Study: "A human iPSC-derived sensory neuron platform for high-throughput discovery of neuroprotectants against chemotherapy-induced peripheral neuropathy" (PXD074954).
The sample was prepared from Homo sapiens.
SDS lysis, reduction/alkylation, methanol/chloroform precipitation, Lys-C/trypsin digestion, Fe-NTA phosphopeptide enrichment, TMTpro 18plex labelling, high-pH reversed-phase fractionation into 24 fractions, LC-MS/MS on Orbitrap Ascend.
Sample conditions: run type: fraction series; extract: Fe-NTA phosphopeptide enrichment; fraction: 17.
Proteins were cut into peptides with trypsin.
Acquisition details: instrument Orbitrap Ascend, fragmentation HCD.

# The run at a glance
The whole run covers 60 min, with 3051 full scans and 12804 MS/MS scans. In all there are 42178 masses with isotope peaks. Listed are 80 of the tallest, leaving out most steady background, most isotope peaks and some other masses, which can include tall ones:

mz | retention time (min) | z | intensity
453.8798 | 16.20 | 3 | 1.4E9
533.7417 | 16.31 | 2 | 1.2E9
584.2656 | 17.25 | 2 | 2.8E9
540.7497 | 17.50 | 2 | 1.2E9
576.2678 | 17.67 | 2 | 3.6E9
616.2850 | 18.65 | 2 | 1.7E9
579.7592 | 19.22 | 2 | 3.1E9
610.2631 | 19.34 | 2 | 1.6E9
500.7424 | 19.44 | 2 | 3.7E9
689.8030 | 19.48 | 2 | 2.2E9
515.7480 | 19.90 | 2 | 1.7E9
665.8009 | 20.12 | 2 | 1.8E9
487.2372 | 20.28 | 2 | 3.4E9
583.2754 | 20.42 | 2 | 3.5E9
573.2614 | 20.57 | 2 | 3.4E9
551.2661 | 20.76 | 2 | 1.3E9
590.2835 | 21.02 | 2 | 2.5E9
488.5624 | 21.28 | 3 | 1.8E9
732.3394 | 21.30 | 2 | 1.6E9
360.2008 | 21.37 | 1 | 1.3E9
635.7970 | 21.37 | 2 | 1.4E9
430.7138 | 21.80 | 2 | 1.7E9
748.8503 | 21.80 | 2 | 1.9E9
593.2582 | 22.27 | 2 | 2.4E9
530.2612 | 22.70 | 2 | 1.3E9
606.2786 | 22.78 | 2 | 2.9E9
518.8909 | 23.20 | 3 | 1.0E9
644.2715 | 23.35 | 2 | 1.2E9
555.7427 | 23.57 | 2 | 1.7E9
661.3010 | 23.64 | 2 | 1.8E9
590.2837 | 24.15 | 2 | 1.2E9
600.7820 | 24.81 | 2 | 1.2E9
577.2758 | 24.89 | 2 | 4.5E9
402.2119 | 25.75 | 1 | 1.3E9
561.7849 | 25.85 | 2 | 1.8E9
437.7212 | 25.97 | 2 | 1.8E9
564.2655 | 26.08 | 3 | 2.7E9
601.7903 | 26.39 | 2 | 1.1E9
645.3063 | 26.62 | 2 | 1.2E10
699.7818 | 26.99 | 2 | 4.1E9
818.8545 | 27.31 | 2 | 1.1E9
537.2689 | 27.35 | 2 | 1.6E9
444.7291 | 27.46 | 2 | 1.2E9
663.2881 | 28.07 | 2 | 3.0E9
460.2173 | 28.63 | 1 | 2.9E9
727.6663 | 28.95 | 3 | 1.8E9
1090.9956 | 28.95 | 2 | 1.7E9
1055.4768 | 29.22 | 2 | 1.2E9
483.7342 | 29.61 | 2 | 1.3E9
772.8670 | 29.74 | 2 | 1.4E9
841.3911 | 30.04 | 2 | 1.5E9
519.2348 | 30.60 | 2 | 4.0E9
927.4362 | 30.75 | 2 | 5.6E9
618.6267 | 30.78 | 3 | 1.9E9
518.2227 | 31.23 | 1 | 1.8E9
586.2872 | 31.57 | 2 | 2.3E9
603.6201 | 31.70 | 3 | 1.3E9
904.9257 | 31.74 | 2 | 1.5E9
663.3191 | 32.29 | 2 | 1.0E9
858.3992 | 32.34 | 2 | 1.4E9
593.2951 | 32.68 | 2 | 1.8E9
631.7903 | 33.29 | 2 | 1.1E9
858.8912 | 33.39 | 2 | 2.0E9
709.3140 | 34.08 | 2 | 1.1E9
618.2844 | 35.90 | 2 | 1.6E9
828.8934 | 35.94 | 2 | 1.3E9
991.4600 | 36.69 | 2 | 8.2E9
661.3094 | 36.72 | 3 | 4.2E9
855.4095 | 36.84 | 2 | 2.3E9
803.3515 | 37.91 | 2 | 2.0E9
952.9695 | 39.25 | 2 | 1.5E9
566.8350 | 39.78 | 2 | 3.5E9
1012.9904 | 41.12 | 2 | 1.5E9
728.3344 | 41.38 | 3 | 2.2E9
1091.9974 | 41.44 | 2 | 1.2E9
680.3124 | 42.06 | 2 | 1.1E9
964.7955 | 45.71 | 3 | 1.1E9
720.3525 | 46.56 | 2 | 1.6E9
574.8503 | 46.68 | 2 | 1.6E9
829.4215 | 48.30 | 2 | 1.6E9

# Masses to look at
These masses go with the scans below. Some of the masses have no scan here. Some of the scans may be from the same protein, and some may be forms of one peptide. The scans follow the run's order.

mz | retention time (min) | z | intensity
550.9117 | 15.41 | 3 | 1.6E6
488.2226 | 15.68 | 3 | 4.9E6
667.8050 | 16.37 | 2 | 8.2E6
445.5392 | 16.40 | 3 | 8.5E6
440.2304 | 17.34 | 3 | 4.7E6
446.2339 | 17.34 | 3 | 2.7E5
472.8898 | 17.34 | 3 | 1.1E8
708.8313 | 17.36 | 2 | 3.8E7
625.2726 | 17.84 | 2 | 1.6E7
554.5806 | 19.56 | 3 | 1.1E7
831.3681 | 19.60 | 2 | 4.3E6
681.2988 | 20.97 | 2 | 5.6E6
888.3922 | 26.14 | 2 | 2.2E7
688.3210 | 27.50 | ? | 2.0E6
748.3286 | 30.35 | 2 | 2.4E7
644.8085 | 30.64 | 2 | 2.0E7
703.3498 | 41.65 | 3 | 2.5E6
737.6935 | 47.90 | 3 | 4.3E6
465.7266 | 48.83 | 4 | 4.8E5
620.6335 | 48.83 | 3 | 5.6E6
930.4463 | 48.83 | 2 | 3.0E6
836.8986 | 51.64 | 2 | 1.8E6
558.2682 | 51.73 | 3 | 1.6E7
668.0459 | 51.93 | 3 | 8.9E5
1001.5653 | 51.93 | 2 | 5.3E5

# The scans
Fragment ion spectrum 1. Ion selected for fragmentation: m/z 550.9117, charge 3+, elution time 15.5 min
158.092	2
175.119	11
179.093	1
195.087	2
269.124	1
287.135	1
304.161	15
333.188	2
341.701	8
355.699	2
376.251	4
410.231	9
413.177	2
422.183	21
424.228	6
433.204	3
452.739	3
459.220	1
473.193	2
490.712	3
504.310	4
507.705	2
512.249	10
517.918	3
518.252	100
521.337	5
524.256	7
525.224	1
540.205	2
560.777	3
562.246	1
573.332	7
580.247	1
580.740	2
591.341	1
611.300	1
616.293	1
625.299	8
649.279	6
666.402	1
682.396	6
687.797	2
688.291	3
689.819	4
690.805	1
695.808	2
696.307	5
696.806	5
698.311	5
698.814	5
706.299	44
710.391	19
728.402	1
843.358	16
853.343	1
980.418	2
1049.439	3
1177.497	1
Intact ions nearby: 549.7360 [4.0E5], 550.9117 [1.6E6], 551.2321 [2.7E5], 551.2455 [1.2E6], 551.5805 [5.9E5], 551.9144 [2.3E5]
Peptide: (tmtpro)-AQS(ph)HHGSEEER
Estimated probability: 99%
Fragment annotation:
158.092	2	y1-NH3
175.119	11	y1
179.093	1	unknown
195.087	2	HG internal
269.124	1	unknown
287.135	1	y2-NH3
304.161	15	y2
333.188	2	unknown
341.701	8	unknown
355.699	2	b4-H3PO4 2+
376.251	4	b1
410.231	9	unknown
413.177	2	y7-H2O 2+
422.183	21	y7 2+
424.228	6	b5-H3PO4 2+
433.204	3	y3
452.739	3	b6-H3PO4 2+
459.220	1	unknown
473.193	2	unknown
490.712	3	y8 2+
504.310	4	b2
507.705	2	unknown
512.249	10	unknown
517.918	3	unknown
518.252	100	prec-H3PO4 3+
521.337	5	unknown
524.256	7	unknown
525.224	1	y9-H3PO4 2+
540.205	2	unknown
560.777	3	b8-H3PO4 2+
562.246	1	y4
573.332	7	b3-H3PO4
580.247	1	unknown
580.740	2	unknown
591.341	1	unknown
611.300	1	unknown
616.293	1	unknown
625.299	8	b9-H3PO4 2+
649.279	6	y5
666.402	1	unknown
682.396	6	unknown
687.797	2	unknown
688.291	3	y6-H2O
689.819	4	b10-H3PO4 2+
690.805	1	unknown
695.808	2	unknown
696.307	5	unknown
696.806	5	unknown
698.311	5	unknown
698.814	5	unknown
706.299	44	y6
710.391	19	b4-H3PO4
728.402	1	unknown
843.358	16	y7
853.343	1	unknown
980.418	2	y8
1049.439	3	y9-H3PO4
1177.497	1	y10-H3PO4

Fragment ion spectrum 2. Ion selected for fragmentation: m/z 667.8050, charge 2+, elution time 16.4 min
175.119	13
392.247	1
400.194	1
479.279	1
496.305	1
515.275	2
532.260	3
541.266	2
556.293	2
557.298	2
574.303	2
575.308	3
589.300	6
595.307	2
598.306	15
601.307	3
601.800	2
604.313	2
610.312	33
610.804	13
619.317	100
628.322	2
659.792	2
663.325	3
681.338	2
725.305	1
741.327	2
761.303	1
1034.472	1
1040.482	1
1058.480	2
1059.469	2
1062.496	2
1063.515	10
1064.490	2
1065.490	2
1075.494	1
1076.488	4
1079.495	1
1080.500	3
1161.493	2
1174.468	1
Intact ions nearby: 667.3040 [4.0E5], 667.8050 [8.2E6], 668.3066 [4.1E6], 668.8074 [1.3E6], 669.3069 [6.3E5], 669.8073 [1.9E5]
Peptide: (tmtpro)-SSS(ph)DAGRDR
Estimated probability: 85%
Lower-ranked matches: something unlisted - 15%
Fragment annotation:
175.119	13	y1
392.247	1	b1
400.194	1	unknown
479.279	1	b2
496.305	1	unknown
515.275	2	unknown
532.260	3	unknown
541.266	2	unknown
556.293	2	y5-H2O
557.298	2	unknown
574.303	2	y5
575.308	3	unknown
589.300	6	unknown
595.307	2	unknown
598.306	15	unknown
601.307	3	unknown
601.800	2	unknown
604.313	2	unknown
610.312	33	unknown
610.804	13	unknown
619.317	100	unknown
628.322	2	unknown
659.792	2	unknown
663.325	3	b4-H3PO4
681.338	2	unknown
725.305	1	unknown
741.327	2	unknown
761.303	1	b4
1034.472	1	unknown
1040.482	1	unknown
1058.480	2	unknown
1059.469	2	unknown
1062.496	2	unknown
1063.515	10	unknown
1064.490	2	unknown
1065.490	2	unknown
1075.494	1	unknown
1076.488	4	unknown
1079.495	1	unknown
1080.500	3	unknown
1161.493	2	unknown
1174.468	1	unknown

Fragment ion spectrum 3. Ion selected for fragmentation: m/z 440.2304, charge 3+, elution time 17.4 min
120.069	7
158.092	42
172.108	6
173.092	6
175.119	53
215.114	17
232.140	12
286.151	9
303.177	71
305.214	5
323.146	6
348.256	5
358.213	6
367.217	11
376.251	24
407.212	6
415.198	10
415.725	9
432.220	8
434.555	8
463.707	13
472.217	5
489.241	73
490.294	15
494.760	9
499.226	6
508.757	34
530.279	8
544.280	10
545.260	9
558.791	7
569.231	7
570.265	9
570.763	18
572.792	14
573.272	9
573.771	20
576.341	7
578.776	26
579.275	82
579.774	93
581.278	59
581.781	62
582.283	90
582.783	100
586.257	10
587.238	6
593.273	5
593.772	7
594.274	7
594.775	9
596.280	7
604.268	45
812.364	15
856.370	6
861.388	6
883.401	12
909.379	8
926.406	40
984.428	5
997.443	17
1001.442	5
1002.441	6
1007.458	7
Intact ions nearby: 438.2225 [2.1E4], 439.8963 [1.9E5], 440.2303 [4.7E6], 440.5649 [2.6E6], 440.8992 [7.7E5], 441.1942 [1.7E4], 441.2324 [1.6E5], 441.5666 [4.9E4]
Peptide: (tmtpro)-ANS(-h2o)RDGEAGR
Estimated probability: 85%
Lower-ranked matches: something unlisted - 15%
Fragment annotation:
120.069	7	unknown
158.092	42	y1-NH3
172.108	6	unknown
173.092	6	unknown
175.119	53	y1
215.114	17	y2-NH3
232.140	12	y2
286.151	9	y3-NH3
303.177	71	y3
305.214	5	intact tag
323.146	6	unknown
348.256	5	a1
358.213	6	b4 2+
367.217	11	unknown
376.251	24	b1
407.212	6	b5-NH3 2+
415.198	10	y8 2+
415.725	9	b5 2+
432.220	8	y4
434.555	8	prec-NH3 3+
463.707	13	y9-NH3 2+
472.217	5	y9 2+
489.241	73	y5
490.294	15	b2
494.760	9	unknown
499.226	6	unknown
508.757	34	b7 2+
530.279	8	unknown
544.280	10	b8 2+
545.260	9	unknown
558.791	7	unknown
569.231	7	unknown
570.265	9	unknown
570.763	18	unknown
572.792	14	b9 2+
573.272	9	unknown
573.771	20	unknown
576.341	7	unknown
578.776	26	unknown
579.275	82	unknown
579.774	93	unknown
581.278	59	unknown
581.781	62	unknown
582.283	90	unknown
582.783	100	unknown
586.257	10	y6-H2O
587.238	6	y6-NH3
593.273	5	unknown
593.772	7	unknown
594.274	7	unknown
594.775	9	unknown
596.280	7	unknown
604.268	45	y6
812.364	15	y8-NH3
856.370	6	unknown
861.388	6	unknown
883.401	12	unknown
909.379	8	unknown
926.406	40	y9-NH3
984.428	5	unknown
997.443	17	unknown
1001.442	5	unknown
1002.441	6	unknown
1007.458	7	unknown

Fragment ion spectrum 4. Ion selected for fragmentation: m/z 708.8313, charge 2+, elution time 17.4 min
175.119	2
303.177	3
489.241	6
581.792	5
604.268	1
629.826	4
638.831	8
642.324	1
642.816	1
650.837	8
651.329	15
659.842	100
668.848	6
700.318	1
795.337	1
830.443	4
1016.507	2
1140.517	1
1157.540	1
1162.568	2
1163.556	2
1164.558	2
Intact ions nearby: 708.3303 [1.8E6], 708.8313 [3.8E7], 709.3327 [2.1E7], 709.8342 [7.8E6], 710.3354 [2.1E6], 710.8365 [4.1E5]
Against scan 3, this peptide measures about 97.98 Da heavier. Recurring here: that scan's y1, y3, y5 and y6.
Peptide: (tmtpro)-ANS(ph)RDGEAGR
Estimated probability: 90%
Fragment annotation:
175.119	2	y1
303.177	3	y3
489.241	6	y5
581.792	5	unknown
604.268	1	y6
629.826	4	unknown
638.831	8	unknown
642.324	1	unknown
642.816	1	unknown
650.837	8	unknown
651.329	15	unknown
659.842	100	prec-H3PO4 2+
668.848	6	unknown
700.318	1	prec-NH3 2+
795.337	1	unknown
830.443	4	b5-H3PO4
1016.507	2	b7-H3PO4
1140.517	1	unknown
1157.540	1	unknown
1162.568	2	unknown
1163.556	2	unknown
1164.558	2	unknown

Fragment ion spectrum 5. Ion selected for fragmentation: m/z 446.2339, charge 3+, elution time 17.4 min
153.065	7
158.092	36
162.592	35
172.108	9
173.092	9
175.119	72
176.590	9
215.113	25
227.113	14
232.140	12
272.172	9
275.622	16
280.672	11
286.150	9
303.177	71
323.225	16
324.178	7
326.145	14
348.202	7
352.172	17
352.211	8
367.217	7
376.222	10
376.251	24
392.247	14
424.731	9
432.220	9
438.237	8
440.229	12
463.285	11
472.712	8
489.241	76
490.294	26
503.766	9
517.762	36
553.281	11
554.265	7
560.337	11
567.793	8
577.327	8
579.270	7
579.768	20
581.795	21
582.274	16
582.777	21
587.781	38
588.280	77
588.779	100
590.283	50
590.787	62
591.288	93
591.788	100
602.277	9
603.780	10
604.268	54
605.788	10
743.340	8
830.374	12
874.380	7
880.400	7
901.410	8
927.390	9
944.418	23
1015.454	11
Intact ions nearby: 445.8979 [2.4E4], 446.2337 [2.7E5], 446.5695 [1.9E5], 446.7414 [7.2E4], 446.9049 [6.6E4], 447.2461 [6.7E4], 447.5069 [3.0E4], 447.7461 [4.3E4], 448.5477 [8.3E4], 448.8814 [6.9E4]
Against scan 3, the neutral mass is about 18.01 Da heavier. Shared peaks include scan 3's b1, b2, y1, y2, y3, y4, y5 and y6. Moved by the same mass, divided by the ion's charge: scan 3's b4 2+ to 367.217, b5 2+ to 424.731, b7 2+ to 517.762, b8 2+ to 553.281, b9 2+ to 581.795.
Peptide: (tmtpro)-ANSRDGEAGR
Estimated probability: 99%
Fragment annotation:
153.065	7	unknown
158.092	36	y1-NH3
162.592	35	unknown
172.108	9	unknown
173.092	9	unknown
175.119	72	y1
176.590	9	unknown
215.113	25	y2-NH3
227.113	14	unknown
232.140	12	y2
272.172	9	unknown
275.622	16	unknown
280.672	11	unknown
286.150	9	y3-NH3
303.177	71	y3
323.225	16	unknown
324.178	7	unknown
326.145	14	unknown
348.202	7	unknown
352.172	17	unknown
352.211	8	unknown
367.217	7	b4 2+
376.222	10	unknown
376.251	24	b1
392.247	14	unknown
424.731	9	b5 2+
432.220	9	y4
438.237	8	unknown
440.229	12	prec-H2O 3+
463.285	11	unknown
472.712	8	y9-NH3 2+
489.241	76	y5
490.294	26	b2
503.766	9	unknown
517.762	36	b7 2+
553.281	11	b8 2+
554.265	7	unknown
560.337	11	unknown
567.793	8	unknown
577.327	8	b3
579.270	7	unknown
579.768	20	unknown
581.795	21	b9 2+
582.274	16	unknown
582.777	21	unknown
587.781	38	unknown
588.280	77	unknown
588.779	100	unknown
590.283	50	unknown
590.787	62	unknown
591.288	93	unknown
591.788	100	unknown
602.277	9	unknown
603.780	10	unknown
604.268	54	y6
605.788	10	unknown
743.340	8	y7-NH3
830.374	12	y8-NH3
874.380	7	unknown
880.400	7	unknown
901.410	8	unknown
927.390	9	unknown
944.418	23	y9-NH3
1015.454	11	unknown

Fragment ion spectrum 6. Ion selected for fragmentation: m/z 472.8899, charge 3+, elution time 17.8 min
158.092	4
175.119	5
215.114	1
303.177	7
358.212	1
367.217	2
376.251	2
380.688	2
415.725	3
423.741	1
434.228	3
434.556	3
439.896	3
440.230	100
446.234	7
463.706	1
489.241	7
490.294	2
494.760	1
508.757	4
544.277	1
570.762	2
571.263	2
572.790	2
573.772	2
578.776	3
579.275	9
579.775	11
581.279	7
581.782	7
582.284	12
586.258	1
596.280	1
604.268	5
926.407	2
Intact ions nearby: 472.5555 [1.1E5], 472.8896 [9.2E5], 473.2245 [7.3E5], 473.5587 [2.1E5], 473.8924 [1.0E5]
The same neutral mass as scan 4, in a different charge state and at about the same time. The peaks in common include that scan's y1, y3, y5 and y6.
Peptide: (tmtpro)-ANS(ph)RDGEAGR
Estimated probability: 99%
Fragment annotation:
158.092	4	y1-NH3
175.119	5	y1
215.114	1	y2-NH3
303.177	7	y3
358.212	1	b4-H3PO4 2+
367.217	2	unknown
376.251	2	b1
380.688	2	y7 2+
415.725	3	b5-H3PO4 2+
423.741	1	unknown
434.228	3	unknown
434.556	3	unknown
439.896	3	unknown
440.230	100	prec-H3PO4 3+
446.234	7	unknown
463.706	1	unknown
489.241	7	y5
490.294	2	b2
494.760	1	unknown
508.757	4	b7-H3PO4 2+
544.277	1	b8-H3PO4 2+
570.762	2	unknown
571.263	2	unknown
572.790	2	b9-H3PO4 2+
573.772	2	unknown
578.776	3	unknown
579.275	9	unknown
579.775	11	unknown
581.279	7	unknown
581.782	7	unknown
582.284	12	unknown
586.258	1	y6-H2O
596.280	1	unknown
604.268	5	y6
926.407	2	unknown

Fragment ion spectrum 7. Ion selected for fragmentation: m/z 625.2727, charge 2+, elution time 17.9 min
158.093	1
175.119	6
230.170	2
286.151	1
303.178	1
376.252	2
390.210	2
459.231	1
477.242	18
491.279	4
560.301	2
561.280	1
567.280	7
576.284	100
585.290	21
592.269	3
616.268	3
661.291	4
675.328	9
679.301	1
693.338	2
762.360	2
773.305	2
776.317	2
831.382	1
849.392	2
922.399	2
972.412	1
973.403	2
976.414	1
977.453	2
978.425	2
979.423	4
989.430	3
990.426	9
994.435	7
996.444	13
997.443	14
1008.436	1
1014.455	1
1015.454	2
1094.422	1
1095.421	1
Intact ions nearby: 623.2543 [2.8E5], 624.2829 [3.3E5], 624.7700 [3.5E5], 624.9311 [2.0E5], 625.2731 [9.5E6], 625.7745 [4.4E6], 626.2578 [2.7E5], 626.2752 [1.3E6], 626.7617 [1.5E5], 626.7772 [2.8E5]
Peptide: (tmtpro)-ADS(ph)DSSQR
Estimated probability: 99%
Fragment annotation:
158.093	1	y1-NH3
175.119	6	y1
230.170	2	unknown
286.151	1	y2-NH3
303.178	1	y2
376.252	2	b1
390.210	2	y3
459.231	1	y4-H2O
477.242	18	y4
491.279	4	b2
560.301	2	b3-H3PO4
561.280	1	unknown
567.280	7	unknown
576.284	100	prec-H3PO4 2+
585.290	21	unknown
592.269	3	y5
616.268	3	prec-H2O 2+
661.291	4	y6-H3PO4
675.328	9	b4-H3PO4
679.301	1	unknown
693.338	2	unknown
762.360	2	b5-H3PO4
773.305	2	b4
776.317	2	y7-H3PO4
831.382	1	unknown
849.392	2	b6-H3PO4
922.399	2	unknown
972.412	1	unknown
973.403	2	unknown
976.414	1	unknown
977.453	2	b7-H3PO4
978.425	2	unknown
979.423	4	unknown
989.430	3	unknown
990.426	9	unknown
994.435	7	unknown
996.444	13	unknown
997.443	14	unknown
1008.436	1	unknown
1014.455	1	unknown
1015.454	2	unknown
1094.422	1	unknown
1095.421	1	unknown

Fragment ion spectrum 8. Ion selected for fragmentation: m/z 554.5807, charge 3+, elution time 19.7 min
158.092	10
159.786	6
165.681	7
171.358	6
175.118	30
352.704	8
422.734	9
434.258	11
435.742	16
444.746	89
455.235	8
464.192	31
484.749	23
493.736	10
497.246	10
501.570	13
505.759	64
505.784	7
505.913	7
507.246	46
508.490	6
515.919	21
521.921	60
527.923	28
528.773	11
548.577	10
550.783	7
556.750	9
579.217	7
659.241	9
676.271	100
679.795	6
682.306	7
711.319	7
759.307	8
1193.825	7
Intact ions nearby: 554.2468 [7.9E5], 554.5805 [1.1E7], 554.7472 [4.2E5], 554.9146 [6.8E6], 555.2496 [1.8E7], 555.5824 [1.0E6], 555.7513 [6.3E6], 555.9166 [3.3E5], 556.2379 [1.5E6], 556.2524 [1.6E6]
Peptide: (tmtpro)-ENRTT(ph)PDC(cam)ER
Estimated probability: 90%
Lower-ranked matches: (tmtpro)-ENRT(ph)TPDC(cam)ER - 5%
The site of the modification is ambiguous.
Fragment annotation under the best match:
158.092	10	y1-NH3
159.786	6	unknown
165.681	7	unknown
171.358	6	unknown
175.118	30	y1
352.704	8	b3 2+
422.734	9	unknown
434.258	11	b1
435.742	16	unknown
444.746	89	b5-H3PO4 2+
455.235	8	unknown
464.192	31	y3
484.749	23	unknown
493.736	10	b5 2+
497.246	10	unknown
501.570	13	unknown
505.759	64	unknown
505.784	7	unknown
505.913	7	unknown
507.246	46	unknown
508.490	6	unknown
515.919	21	unknown
521.921	60	prec-H3PO4 3+
527.923	28	unknown
528.773	11	unknown
548.577	10	prec-H2O 3+
550.783	7	b7-H3PO4 2+
556.750	9	unknown
579.217	7	y4
659.241	9	y5-NH3
676.271	100	y5
679.795	6	b8 2+
682.306	7	unknown
711.319	7	unknown
759.307	8	y6-H3PO4
1193.825	7	unknown

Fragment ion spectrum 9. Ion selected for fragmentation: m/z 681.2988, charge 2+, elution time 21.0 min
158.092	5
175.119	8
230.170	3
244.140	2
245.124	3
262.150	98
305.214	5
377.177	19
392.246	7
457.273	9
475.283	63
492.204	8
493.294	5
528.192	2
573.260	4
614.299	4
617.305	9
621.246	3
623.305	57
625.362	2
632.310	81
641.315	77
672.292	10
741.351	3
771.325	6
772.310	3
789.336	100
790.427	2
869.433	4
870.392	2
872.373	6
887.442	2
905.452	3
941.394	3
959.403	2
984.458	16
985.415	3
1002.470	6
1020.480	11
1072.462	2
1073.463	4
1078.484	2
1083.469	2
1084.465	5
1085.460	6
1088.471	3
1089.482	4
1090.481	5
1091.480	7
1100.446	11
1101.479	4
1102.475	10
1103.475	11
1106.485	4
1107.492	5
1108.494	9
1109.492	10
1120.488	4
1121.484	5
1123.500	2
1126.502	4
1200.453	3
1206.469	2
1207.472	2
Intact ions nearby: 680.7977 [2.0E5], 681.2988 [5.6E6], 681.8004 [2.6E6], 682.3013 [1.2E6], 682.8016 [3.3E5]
Peptide: (tmtpro)-ST(ph)PAEDDSR
Estimated probability: 99%
Fragment annotation:
158.092	5	y1-NH3
175.119	8	y1
230.170	3	unknown
244.140	2	y2-H2O
245.124	3	y2-NH3
262.150	98	y2
305.214	5	intact tag
377.177	19	y3
392.246	7	b1
457.273	9	unknown
475.283	63	b2-H3PO4
492.204	8	y4
493.294	5	unknown
528.192	2	PAEDD internal
573.260	4	b2
614.299	4	unknown
617.305	9	unknown
621.246	3	y5
623.305	57	unknown
625.362	2	unknown
632.310	81	prec-H3PO4 2+
641.315	77	unknown
672.292	10	prec-H2O 2+
741.351	3	b4
771.325	6	y7-H2O
772.310	3	y7-NH3
789.336	100	y7
790.427	2	unknown
869.433	4	unknown
870.392	2	b5
872.373	6	y8-H3PO4
887.442	2	b6-H3PO4
905.452	3	unknown
941.394	3	unknown
959.403	2	unknown
984.458	16	unknown
985.415	3	b6
1002.470	6	b7-H3PO4
1020.480	11	unknown
1072.462	2	unknown
1073.463	4	unknown
1078.484	2	unknown
1083.469	2	unknown
1084.465	5	unknown
1085.460	6	unknown
1088.471	3	unknown
1089.482	4	unknown
1090.481	5	unknown
1091.480	7	unknown
1100.446	11	b7
1101.479	4	unknown
1102.475	10	unknown
1103.475	11	unknown
1106.485	4	unknown
1107.492	5	unknown
1108.494	9	unknown
1109.492	10	unknown
1120.488	4	unknown
1121.484	5	unknown
1123.500	2	unknown
1126.502	4	unknown
1200.453	3	unknown
1206.469	2	unknown
1207.472	2	unknown

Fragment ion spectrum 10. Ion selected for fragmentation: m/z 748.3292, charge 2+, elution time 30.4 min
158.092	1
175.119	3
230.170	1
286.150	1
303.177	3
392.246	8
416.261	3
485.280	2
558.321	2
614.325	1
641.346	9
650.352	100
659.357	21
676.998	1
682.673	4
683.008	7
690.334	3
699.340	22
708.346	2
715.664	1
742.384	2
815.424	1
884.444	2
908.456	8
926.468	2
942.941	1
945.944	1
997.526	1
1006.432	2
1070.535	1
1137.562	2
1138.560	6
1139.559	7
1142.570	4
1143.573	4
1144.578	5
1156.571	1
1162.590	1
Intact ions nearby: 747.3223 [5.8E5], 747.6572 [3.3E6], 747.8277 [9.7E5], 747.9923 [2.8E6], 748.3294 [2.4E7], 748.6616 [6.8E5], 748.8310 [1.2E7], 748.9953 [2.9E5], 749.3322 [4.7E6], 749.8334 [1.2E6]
Peptide: (tmtpro)-SPS(ph)QES(ph)IGAR
Estimated probability: 55%
Lower-ranked matches: (tmtpro)-S(ph)PSQES(ph)IGAR - 45%
The site of the modification is ambiguous.
Fragment annotation under the best match:
158.092	1	y1-NH3
175.119	3	y1
230.170	1	unknown
286.150	1	y3-NH3
303.177	3	y3
392.246	8	b1
416.261	3	y4
485.280	2	y5-H3PO4
558.321	2	b3-H3PO4
614.325	1	y6-H3PO4
641.346	9	unknown
650.352	100	unknown
659.357	21	unknown
676.998	1	unknown
682.673	4	unknown
683.008	7	unknown
690.334	3	unknown
699.340	22	prec-H3PO4 2+
708.346	2	unknown
715.664	1	unknown
742.384	2	y7-H3PO4
815.424	1	b5-H3PO4
884.444	2	unknown
908.456	8	unknown
926.468	2	unknown
942.941	1	unknown
945.944	1	unknown
997.526	1	unknown
1006.432	2	y9-H3PO4
1070.535	1	unknown
1137.562	2	unknown
1138.560	6	unknown
1139.559	7	unknown
1142.570	4	unknown
1143.573	4	unknown
1144.578	5	unknown
1156.571	1	unknown
1162.590	1	unknown

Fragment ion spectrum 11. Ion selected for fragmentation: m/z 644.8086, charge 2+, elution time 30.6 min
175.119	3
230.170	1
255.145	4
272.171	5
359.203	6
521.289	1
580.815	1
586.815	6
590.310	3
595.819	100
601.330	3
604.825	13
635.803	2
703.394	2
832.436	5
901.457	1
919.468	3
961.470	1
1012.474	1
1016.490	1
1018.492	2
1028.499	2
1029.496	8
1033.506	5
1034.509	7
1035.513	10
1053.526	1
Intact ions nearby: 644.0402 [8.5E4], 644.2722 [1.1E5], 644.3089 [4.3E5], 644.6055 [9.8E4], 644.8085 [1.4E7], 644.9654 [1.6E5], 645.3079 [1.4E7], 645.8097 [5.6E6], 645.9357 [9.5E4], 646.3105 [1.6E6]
Peptide: (tmtpro)-SES(ph)LESPR
Estimated probability: 95%
Fragment annotation:
175.119	3	y1
230.170	1	unknown
255.145	4	y2-NH3
272.171	5	y2
359.203	6	y3
521.289	1	b2
580.815	1	unknown
586.815	6	unknown
590.310	3	b3-H3PO4
595.819	100	prec-H3PO4 2+
601.330	3	y5
604.825	13	unknown
635.803	2	prec-H2O 2+
703.394	2	b4-H3PO4
832.436	5	b5-H3PO4
901.457	1	unknown
919.468	3	b6-H3PO4
961.470	1	unknown
1012.474	1	unknown
1016.490	1	unknown
1018.492	2	unknown
1028.499	2	unknown
1029.496	8	unknown
1033.506	5	unknown
1034.509	7	unknown
1035.513	10	unknown
1053.526	1	unknown

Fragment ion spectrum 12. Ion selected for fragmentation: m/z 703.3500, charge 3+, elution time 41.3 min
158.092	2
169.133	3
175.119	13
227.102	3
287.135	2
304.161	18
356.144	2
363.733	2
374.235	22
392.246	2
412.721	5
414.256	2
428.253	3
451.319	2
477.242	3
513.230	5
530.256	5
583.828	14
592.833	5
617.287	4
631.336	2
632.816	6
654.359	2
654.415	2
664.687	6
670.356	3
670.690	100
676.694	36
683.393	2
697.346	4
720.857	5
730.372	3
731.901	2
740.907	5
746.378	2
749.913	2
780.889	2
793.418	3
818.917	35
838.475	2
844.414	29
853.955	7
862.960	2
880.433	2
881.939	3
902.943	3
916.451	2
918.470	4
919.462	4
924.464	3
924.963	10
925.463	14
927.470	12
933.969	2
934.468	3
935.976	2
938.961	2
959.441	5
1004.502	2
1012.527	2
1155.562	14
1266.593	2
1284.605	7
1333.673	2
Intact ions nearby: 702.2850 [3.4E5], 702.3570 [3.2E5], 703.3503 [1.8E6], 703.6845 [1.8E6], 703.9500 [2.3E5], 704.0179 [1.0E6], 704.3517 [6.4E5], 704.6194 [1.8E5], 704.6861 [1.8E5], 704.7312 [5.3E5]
Peptide: (tmtpro)-S(ph)PVREPVDNLSPEER
Estimated probability: 99%
Fragment annotation:
158.092	2	y1-NH3
169.133	3	unknown
175.119	13	y1
227.102	3	EP internal
287.135	2	y2-NH3
304.161	18	y2
356.144	2	PEE internal
363.733	2	b4-H3PO4 2+
374.235	22	unknown
392.246	2	unknown
412.721	5	b4 2+
414.256	2	unknown
428.253	3	b5-H3PO4 2+
451.319	2	unknown
477.242	3	b5 2+
513.230	5	y4-NH3
530.256	5	y4
583.828	14	b8-H3PO4 2+
592.833	5	unknown
617.287	4	y5
631.336	2	unknown
632.816	6	b8 2+
654.359	2	unknown
654.415	2	unknown
664.687	6	unknown
670.356	3	unknown
670.690	100	prec-H3PO4 3+
676.694	36	unknown
683.393	2	unknown
697.346	4	prec-H2O 3+
720.857	5	y12 2+
730.372	3	y6
731.901	2	unknown
740.907	5	b11-H3PO4 2+
746.378	2	b10 2+
749.913	2	unknown
780.889	2	b11-H2O 2+
793.418	3	unknown
818.917	35	y14 2+
838.475	2	unknown
844.414	29	y7
853.955	7	b13-H3PO4 2+
862.960	2	unknown
880.433	2	unknown
881.939	3	unknown
902.943	3	b13 2+
916.451	2	unknown
918.470	4	b14-H3PO4 2+
919.462	4	unknown
924.464	3	unknown
924.963	10	unknown
925.463	14	unknown
927.470	12	unknown
933.969	2	unknown
934.468	3	unknown
935.976	2	unknown
938.961	2	unknown
959.441	5	y8
1004.502	2	unknown
1012.527	2	unknown
1155.562	14	y10
1266.593	2	y11-H2O
1284.605	7	y11
1333.673	2	unknown

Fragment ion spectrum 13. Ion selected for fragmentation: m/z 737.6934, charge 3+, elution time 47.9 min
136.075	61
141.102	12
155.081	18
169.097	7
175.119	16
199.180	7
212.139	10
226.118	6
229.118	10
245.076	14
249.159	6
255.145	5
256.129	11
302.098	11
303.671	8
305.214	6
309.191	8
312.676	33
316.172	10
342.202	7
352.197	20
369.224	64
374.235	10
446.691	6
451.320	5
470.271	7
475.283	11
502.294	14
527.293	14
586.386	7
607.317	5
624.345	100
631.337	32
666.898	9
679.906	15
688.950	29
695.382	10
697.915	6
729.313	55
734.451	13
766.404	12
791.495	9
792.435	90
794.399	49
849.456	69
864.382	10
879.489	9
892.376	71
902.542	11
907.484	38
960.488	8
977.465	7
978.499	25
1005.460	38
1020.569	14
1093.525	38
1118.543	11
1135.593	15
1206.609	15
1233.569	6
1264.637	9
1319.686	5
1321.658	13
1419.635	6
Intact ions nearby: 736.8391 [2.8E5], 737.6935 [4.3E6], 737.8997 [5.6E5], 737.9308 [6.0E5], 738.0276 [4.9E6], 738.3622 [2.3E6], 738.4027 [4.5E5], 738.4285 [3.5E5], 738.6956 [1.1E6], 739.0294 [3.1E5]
Peptide: (tmtpro)-S(ph)QEYLLDEGPAPGTPPR
Estimated probability: 99%
Fragment annotation:
136.075	61	imm. Y
141.102	12	PA-CO internal
155.081	18	GP internal
169.097	7	PA internal
175.119	16	y1
199.180	7	unknown
212.139	10	unknown
226.118	6	GPA internal
229.118	10	LD internal
245.076	14	DE internal
249.159	6	unknown
255.145	5	y2-NH3
256.129	11	PGT internal
302.098	11	DEG internal
303.671	8	y6-H2O 2+
305.214	6	intact tag
309.191	8	unknown
312.676	33	y6 2+
316.172	10	unknown
342.202	7	LLD internal
352.197	20	y3-NH3
369.224	64	y3
374.235	10	unknown
446.691	6	unknown
451.320	5	unknown
470.271	7	y4
475.283	11	unknown
502.294	14	b2-H3PO4
527.293	14	y5
586.386	7	unknown
607.317	5	y6-NH3
624.345	100	y6
631.337	32	b3-H3PO4
666.898	9	unknown
679.906	15	unknown
688.950	29	unknown
695.382	10	y7
697.915	6	unknown
729.313	55	b3
734.451	13	unknown
766.404	12	unknown
791.495	9	unknown
792.435	90	y8
794.399	49	b4-H3PO4
849.456	69	y9
864.382	10	a4
879.489	9	unknown
892.376	71	b4
902.542	11	unknown
907.484	38	b5-H3PO4
960.488	8	y10-H2O
977.465	7	a5
978.499	25	y10
1005.460	38	b5
1020.569	14	b6-H3PO4
1093.525	38	y11
1118.543	11	b6
1135.593	15	b7-H3PO4
1206.609	15	y12
1233.569	6	b7
1264.637	9	b8-H3PO4
1319.686	5	y13
1321.658	13	b9-H3PO4
1419.635	6	b9

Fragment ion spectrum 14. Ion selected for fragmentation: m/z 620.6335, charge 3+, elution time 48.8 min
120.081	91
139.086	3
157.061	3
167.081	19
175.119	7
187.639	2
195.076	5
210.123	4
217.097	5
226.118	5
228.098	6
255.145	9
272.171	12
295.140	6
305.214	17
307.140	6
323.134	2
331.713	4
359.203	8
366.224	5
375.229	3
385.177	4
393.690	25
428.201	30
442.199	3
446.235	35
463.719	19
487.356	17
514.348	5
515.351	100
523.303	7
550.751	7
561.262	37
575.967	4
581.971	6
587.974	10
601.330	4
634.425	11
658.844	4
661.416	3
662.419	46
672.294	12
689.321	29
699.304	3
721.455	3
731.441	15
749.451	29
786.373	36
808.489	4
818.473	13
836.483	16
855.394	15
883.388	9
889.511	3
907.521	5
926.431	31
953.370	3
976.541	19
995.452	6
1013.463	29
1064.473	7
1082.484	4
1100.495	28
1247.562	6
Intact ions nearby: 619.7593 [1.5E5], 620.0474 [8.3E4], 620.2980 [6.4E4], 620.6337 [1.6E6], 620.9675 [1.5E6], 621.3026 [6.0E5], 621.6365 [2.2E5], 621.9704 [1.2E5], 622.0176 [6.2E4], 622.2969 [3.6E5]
Peptide: (tmtpro)-PLFSSAS(ph)PQDSSPR
Estimated probability: 99%
Fragment annotation:
120.081	91	imm. F
139.086	3	unknown
157.061	3	unknown
167.081	19	unknown
175.119	7	y1
187.639	2	unknown
195.076	5	unknown
210.123	4	unknown
217.097	5	unknown
226.118	5	PQ internal
228.098	6	unknown
255.145	9	y2-NH3
272.171	12	y2
295.140	6	unknown
305.214	17	intact tag
307.140	6	unknown
323.134	2	unknown
331.713	4	unknown
359.203	8	y3
366.224	5	unknown
375.229	3	unknown
385.177	4	y7-NH3 2+
393.690	25	y7 2+
428.201	30	y8-H3PO4 2+
442.199	3	unknown
446.235	35	y4
463.719	19	y9-H3PO4 2+
487.356	17	a2
514.348	5	unknown
515.351	100	b2
523.303	7	unknown
550.751	7	y11-H3PO4 2+
561.262	37	y5
575.967	4	unknown
581.971	6	unknown
587.974	10	prec-H3PO4 3+
601.330	4	unknown
634.425	11	a3
658.844	4	unknown
661.416	3	unknown
662.419	46	b3
672.294	12	y6-NH3
689.321	29	y6
699.304	3	unknown
721.455	3	a4
731.441	15	b4-H2O
749.451	29	b4
786.373	36	y7
808.489	4	a5
818.473	13	b5-H2O
836.483	16	b5
855.394	15	y8-H3PO4
883.388	9	unknown
889.511	3	b6-H2O
907.521	5	b6
926.431	31	y9-H3PO4
953.370	3	y8
976.541	19	b7-H3PO4
995.452	6	unknown
1013.463	29	y10-H3PO4
1064.473	7	unknown
1082.484	4	unknown
1100.495	28	y11-H3PO4
1247.562	6	y12-H3PO4

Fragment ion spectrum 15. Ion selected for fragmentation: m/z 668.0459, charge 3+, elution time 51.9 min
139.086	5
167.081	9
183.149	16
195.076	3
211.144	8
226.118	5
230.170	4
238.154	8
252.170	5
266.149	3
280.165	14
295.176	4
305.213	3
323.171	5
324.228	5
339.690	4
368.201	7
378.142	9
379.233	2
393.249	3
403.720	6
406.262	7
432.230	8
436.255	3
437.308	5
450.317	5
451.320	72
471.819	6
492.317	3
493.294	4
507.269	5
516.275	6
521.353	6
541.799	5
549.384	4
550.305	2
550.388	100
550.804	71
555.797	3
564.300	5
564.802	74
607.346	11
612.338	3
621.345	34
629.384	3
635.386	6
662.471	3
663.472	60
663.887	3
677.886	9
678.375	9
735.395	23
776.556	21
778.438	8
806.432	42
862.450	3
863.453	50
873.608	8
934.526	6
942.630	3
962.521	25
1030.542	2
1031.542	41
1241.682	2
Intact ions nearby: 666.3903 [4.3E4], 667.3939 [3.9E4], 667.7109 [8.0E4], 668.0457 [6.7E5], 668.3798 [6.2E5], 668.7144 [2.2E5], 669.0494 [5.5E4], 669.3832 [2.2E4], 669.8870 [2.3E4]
Peptide: (tmtpro)-TSQGGAGVS(ph)PLLVK(tmtpro)
Estimated probability: 99%
Fragment annotation:
139.086	5	unknown
167.081	9	unknown
183.149	16	PL-CO internal
195.076	3	unknown
211.144	8	PL internal
226.118	5	unknown
230.170	4	unknown
238.154	8	unknown
252.170	5	unknown
266.149	3	unknown
280.165	14	unknown
295.176	4	unknown
305.213	3	intact tag
323.171	5	unknown
324.228	5	PLL internal
339.690	4	unknown
368.201	7	unknown
378.142	9	S(ph)PL internal
379.233	2	unknown
393.249	3	unknown
403.720	6	unknown
406.262	7	b1
432.230	8	unknown
436.255	3	unknown
437.308	5	y5 2+
450.317	5	unknown
451.320	72	y1
471.819	6	y6-H3PO4 2+
492.317	3	unknown
493.294	4	b2
507.269	5	unknown
516.275	6	unknown
521.353	6	y7-H3PO4 2+
541.799	5	unknown
549.384	4	unknown
550.305	2	unknown
550.388	100	y2
550.804	71	unknown
555.797	3	unknown
564.300	5	unknown
564.802	74	unknown
607.346	11	unknown
612.338	3	unknown
621.345	34	unknown
629.384	3	unknown
635.386	6	prec-H3PO4 3+
662.471	3	unknown
663.472	60	y3
663.887	3	unknown
677.886	9	unknown
678.375	9	b4
735.395	23	b5
776.556	21	y4
778.438	8	a6
806.432	42	b6
862.450	3	unknown
863.453	50	b7
873.608	8	y5
934.526	6	a8
942.630	3	y6-H3PO4
962.521	25	b8
1030.542	2	unknown
1031.542	41	b9-H3PO4
1241.682	2	b11-H3PO4

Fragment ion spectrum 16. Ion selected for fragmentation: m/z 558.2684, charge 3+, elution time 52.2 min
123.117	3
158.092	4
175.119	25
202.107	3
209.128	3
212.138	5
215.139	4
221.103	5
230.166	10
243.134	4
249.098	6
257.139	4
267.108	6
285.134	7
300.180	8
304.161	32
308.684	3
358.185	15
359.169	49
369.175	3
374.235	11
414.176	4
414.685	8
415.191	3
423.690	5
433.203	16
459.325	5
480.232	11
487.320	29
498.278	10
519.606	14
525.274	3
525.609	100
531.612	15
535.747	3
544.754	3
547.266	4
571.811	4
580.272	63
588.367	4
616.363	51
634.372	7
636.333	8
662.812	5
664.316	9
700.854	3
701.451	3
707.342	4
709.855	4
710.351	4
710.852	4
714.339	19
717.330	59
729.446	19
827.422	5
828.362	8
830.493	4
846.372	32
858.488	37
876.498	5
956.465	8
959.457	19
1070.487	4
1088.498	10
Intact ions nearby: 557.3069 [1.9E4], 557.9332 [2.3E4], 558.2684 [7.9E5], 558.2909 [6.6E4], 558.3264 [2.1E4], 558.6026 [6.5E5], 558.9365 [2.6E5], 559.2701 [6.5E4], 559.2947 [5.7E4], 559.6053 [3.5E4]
Peptide: (tmtpro)-S(ph)IELEHFEER
Estimated probability: 99%
Fragment annotation:
123.117	3	unknown
158.092	4	y1-NH3
175.119	25	y1
202.107	3	unknown
209.128	3	unknown
212.138	5	unknown
215.139	4	IE-CO internal
221.103	5	unknown
230.166	10	unknown
243.134	4	IE internal
249.098	6	EH-H2O internal
257.139	4	HF-CO internal
267.108	6	EH internal
285.134	7	HF internal
300.180	8	unknown
304.161	32	y2
308.684	3	unknown
358.185	15	unknown
359.169	49	y5 2+
369.175	3	unknown
374.235	11	unknown
414.176	4	EHF internal
414.685	8	y6-H2O 2+
415.191	3	y3-H2O
423.690	5	y6 2+
433.203	16	y3
459.325	5	unknown
480.232	11	y7 2+
487.320	29	b2-H3PO4
498.278	10	b6-H3PO4 2+
519.606	14	unknown
525.274	3	unknown
525.609	100	prec-H3PO4 3+
531.612	15	unknown
535.747	3	y8-H2O 2+
544.754	3	y8 2+
547.266	4	b6 2+
571.811	4	b7-H3PO4 2+
580.272	63	y4
588.367	4	unknown
616.363	51	b3-H3PO4
634.372	7	unknown
636.333	8	b8-H3PO4 2+
662.812	5	unknown
664.316	9	unknown
700.854	3	b9-H3PO4 2+
701.451	3	unknown
707.342	4	unknown
709.855	4	unknown
710.351	4	unknown
710.852	4	unknown
714.339	19	b3
717.330	59	y5
729.446	19	b4-H3PO4
827.422	5	b4
828.362	8	y6-H2O
830.493	4	unknown
846.372	32	y6
858.488	37	b5-H3PO4
876.498	5	unknown
956.465	8	b5
959.457	19	y7
1070.487	4	y8-H2O
1088.498	10	y8

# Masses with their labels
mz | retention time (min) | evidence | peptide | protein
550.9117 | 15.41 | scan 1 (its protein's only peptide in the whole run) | (tmtpro)-AQS(ph)HHGSEEER | PXK (rests on one peptide)
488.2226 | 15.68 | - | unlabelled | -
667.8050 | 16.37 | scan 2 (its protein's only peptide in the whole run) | (tmtpro)-SSS(ph)DAGRDR | NAV1 (rests on one peptide)
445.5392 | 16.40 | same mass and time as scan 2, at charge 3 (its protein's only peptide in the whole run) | (tmtpro)-SSS(ph)DAGRDR | NAV1 (rests on one peptide)
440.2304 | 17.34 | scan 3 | (tmtpro)-ANS(-h2o)RDGEAGR | ARHGEF2
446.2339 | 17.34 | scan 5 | (tmtpro)-ANSRDGEAGR | ARHGEF2
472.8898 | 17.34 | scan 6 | (tmtpro)-ANS(ph)RDGEAGR | ARHGEF2
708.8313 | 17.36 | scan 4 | (tmtpro)-ANS(ph)RDGEAGR | ARHGEF2
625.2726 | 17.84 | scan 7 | (tmtpro)-ADS(ph)DSSQR | ARHGEF2
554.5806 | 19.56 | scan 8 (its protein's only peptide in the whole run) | (tmtpro)-ENRTT(ph)PDC(cam)ER (site uncertain) | STK36 (rests on one peptide)
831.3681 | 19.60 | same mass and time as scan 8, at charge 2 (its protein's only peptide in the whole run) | (tmtpro)-ENRTT(ph)PDC(cam)ER (site uncertain) | STK36 (rests on one peptide)
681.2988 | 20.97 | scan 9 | (tmtpro)-ST(ph)PAEDDSR | LIMA1
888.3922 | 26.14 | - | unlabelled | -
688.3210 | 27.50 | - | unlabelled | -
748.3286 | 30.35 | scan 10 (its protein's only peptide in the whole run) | (tmtpro)-SPS(ph)QES(ph)IGAR (site uncertain) | CASKIN2 (rests on one peptide)
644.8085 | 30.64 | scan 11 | (tmtpro)-SES(ph)LESPR | ARHGEF2
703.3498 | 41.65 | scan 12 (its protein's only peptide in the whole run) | (tmtpro)-S(ph)PVREPVDNLSPEER | RBM23 (rests on one peptide)
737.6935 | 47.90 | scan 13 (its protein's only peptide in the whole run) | (tmtpro)-S(ph)QEYLLDEGPAPGTPPR | CASKIN1 (rests on one peptide)
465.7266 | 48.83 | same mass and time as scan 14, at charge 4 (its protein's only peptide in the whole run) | (tmtpro)-PLFSSAS(ph)PQDSSPR | NFIB (rests on one peptide)
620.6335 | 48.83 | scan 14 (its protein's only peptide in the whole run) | (tmtpro)-PLFSSAS(ph)PQDSSPR | NFIB (rests on one peptide)
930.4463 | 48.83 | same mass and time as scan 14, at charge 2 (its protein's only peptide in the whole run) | (tmtpro)-PLFSSAS(ph)PQDSSPR | NFIB (rests on one peptide)
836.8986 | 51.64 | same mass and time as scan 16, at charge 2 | (tmtpro)-S(ph)IELEHFEER | DCLK2
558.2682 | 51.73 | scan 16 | (tmtpro)-S(ph)IELEHFEER | DCLK2
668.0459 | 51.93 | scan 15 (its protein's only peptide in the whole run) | (tmtpro)-TSQGGAGVS(ph)PLLVK(tmtpro) | ZNF827 (rests on one peptide)
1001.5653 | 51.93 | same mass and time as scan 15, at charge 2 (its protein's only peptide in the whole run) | (tmtpro)-TSQGGAGVS(ph)PLLVK(tmtpro) | ZNF827 (rests on one peptide)

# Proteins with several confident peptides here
- Scans 3, 4, 5, 6, 7 and 11: 3 peptides of Rho guanine nucleotide exchange factor 2 (ARHGEF2, Q92974). These scans cover residues 643-650, 717-724 and 780-789 of its 986 residues.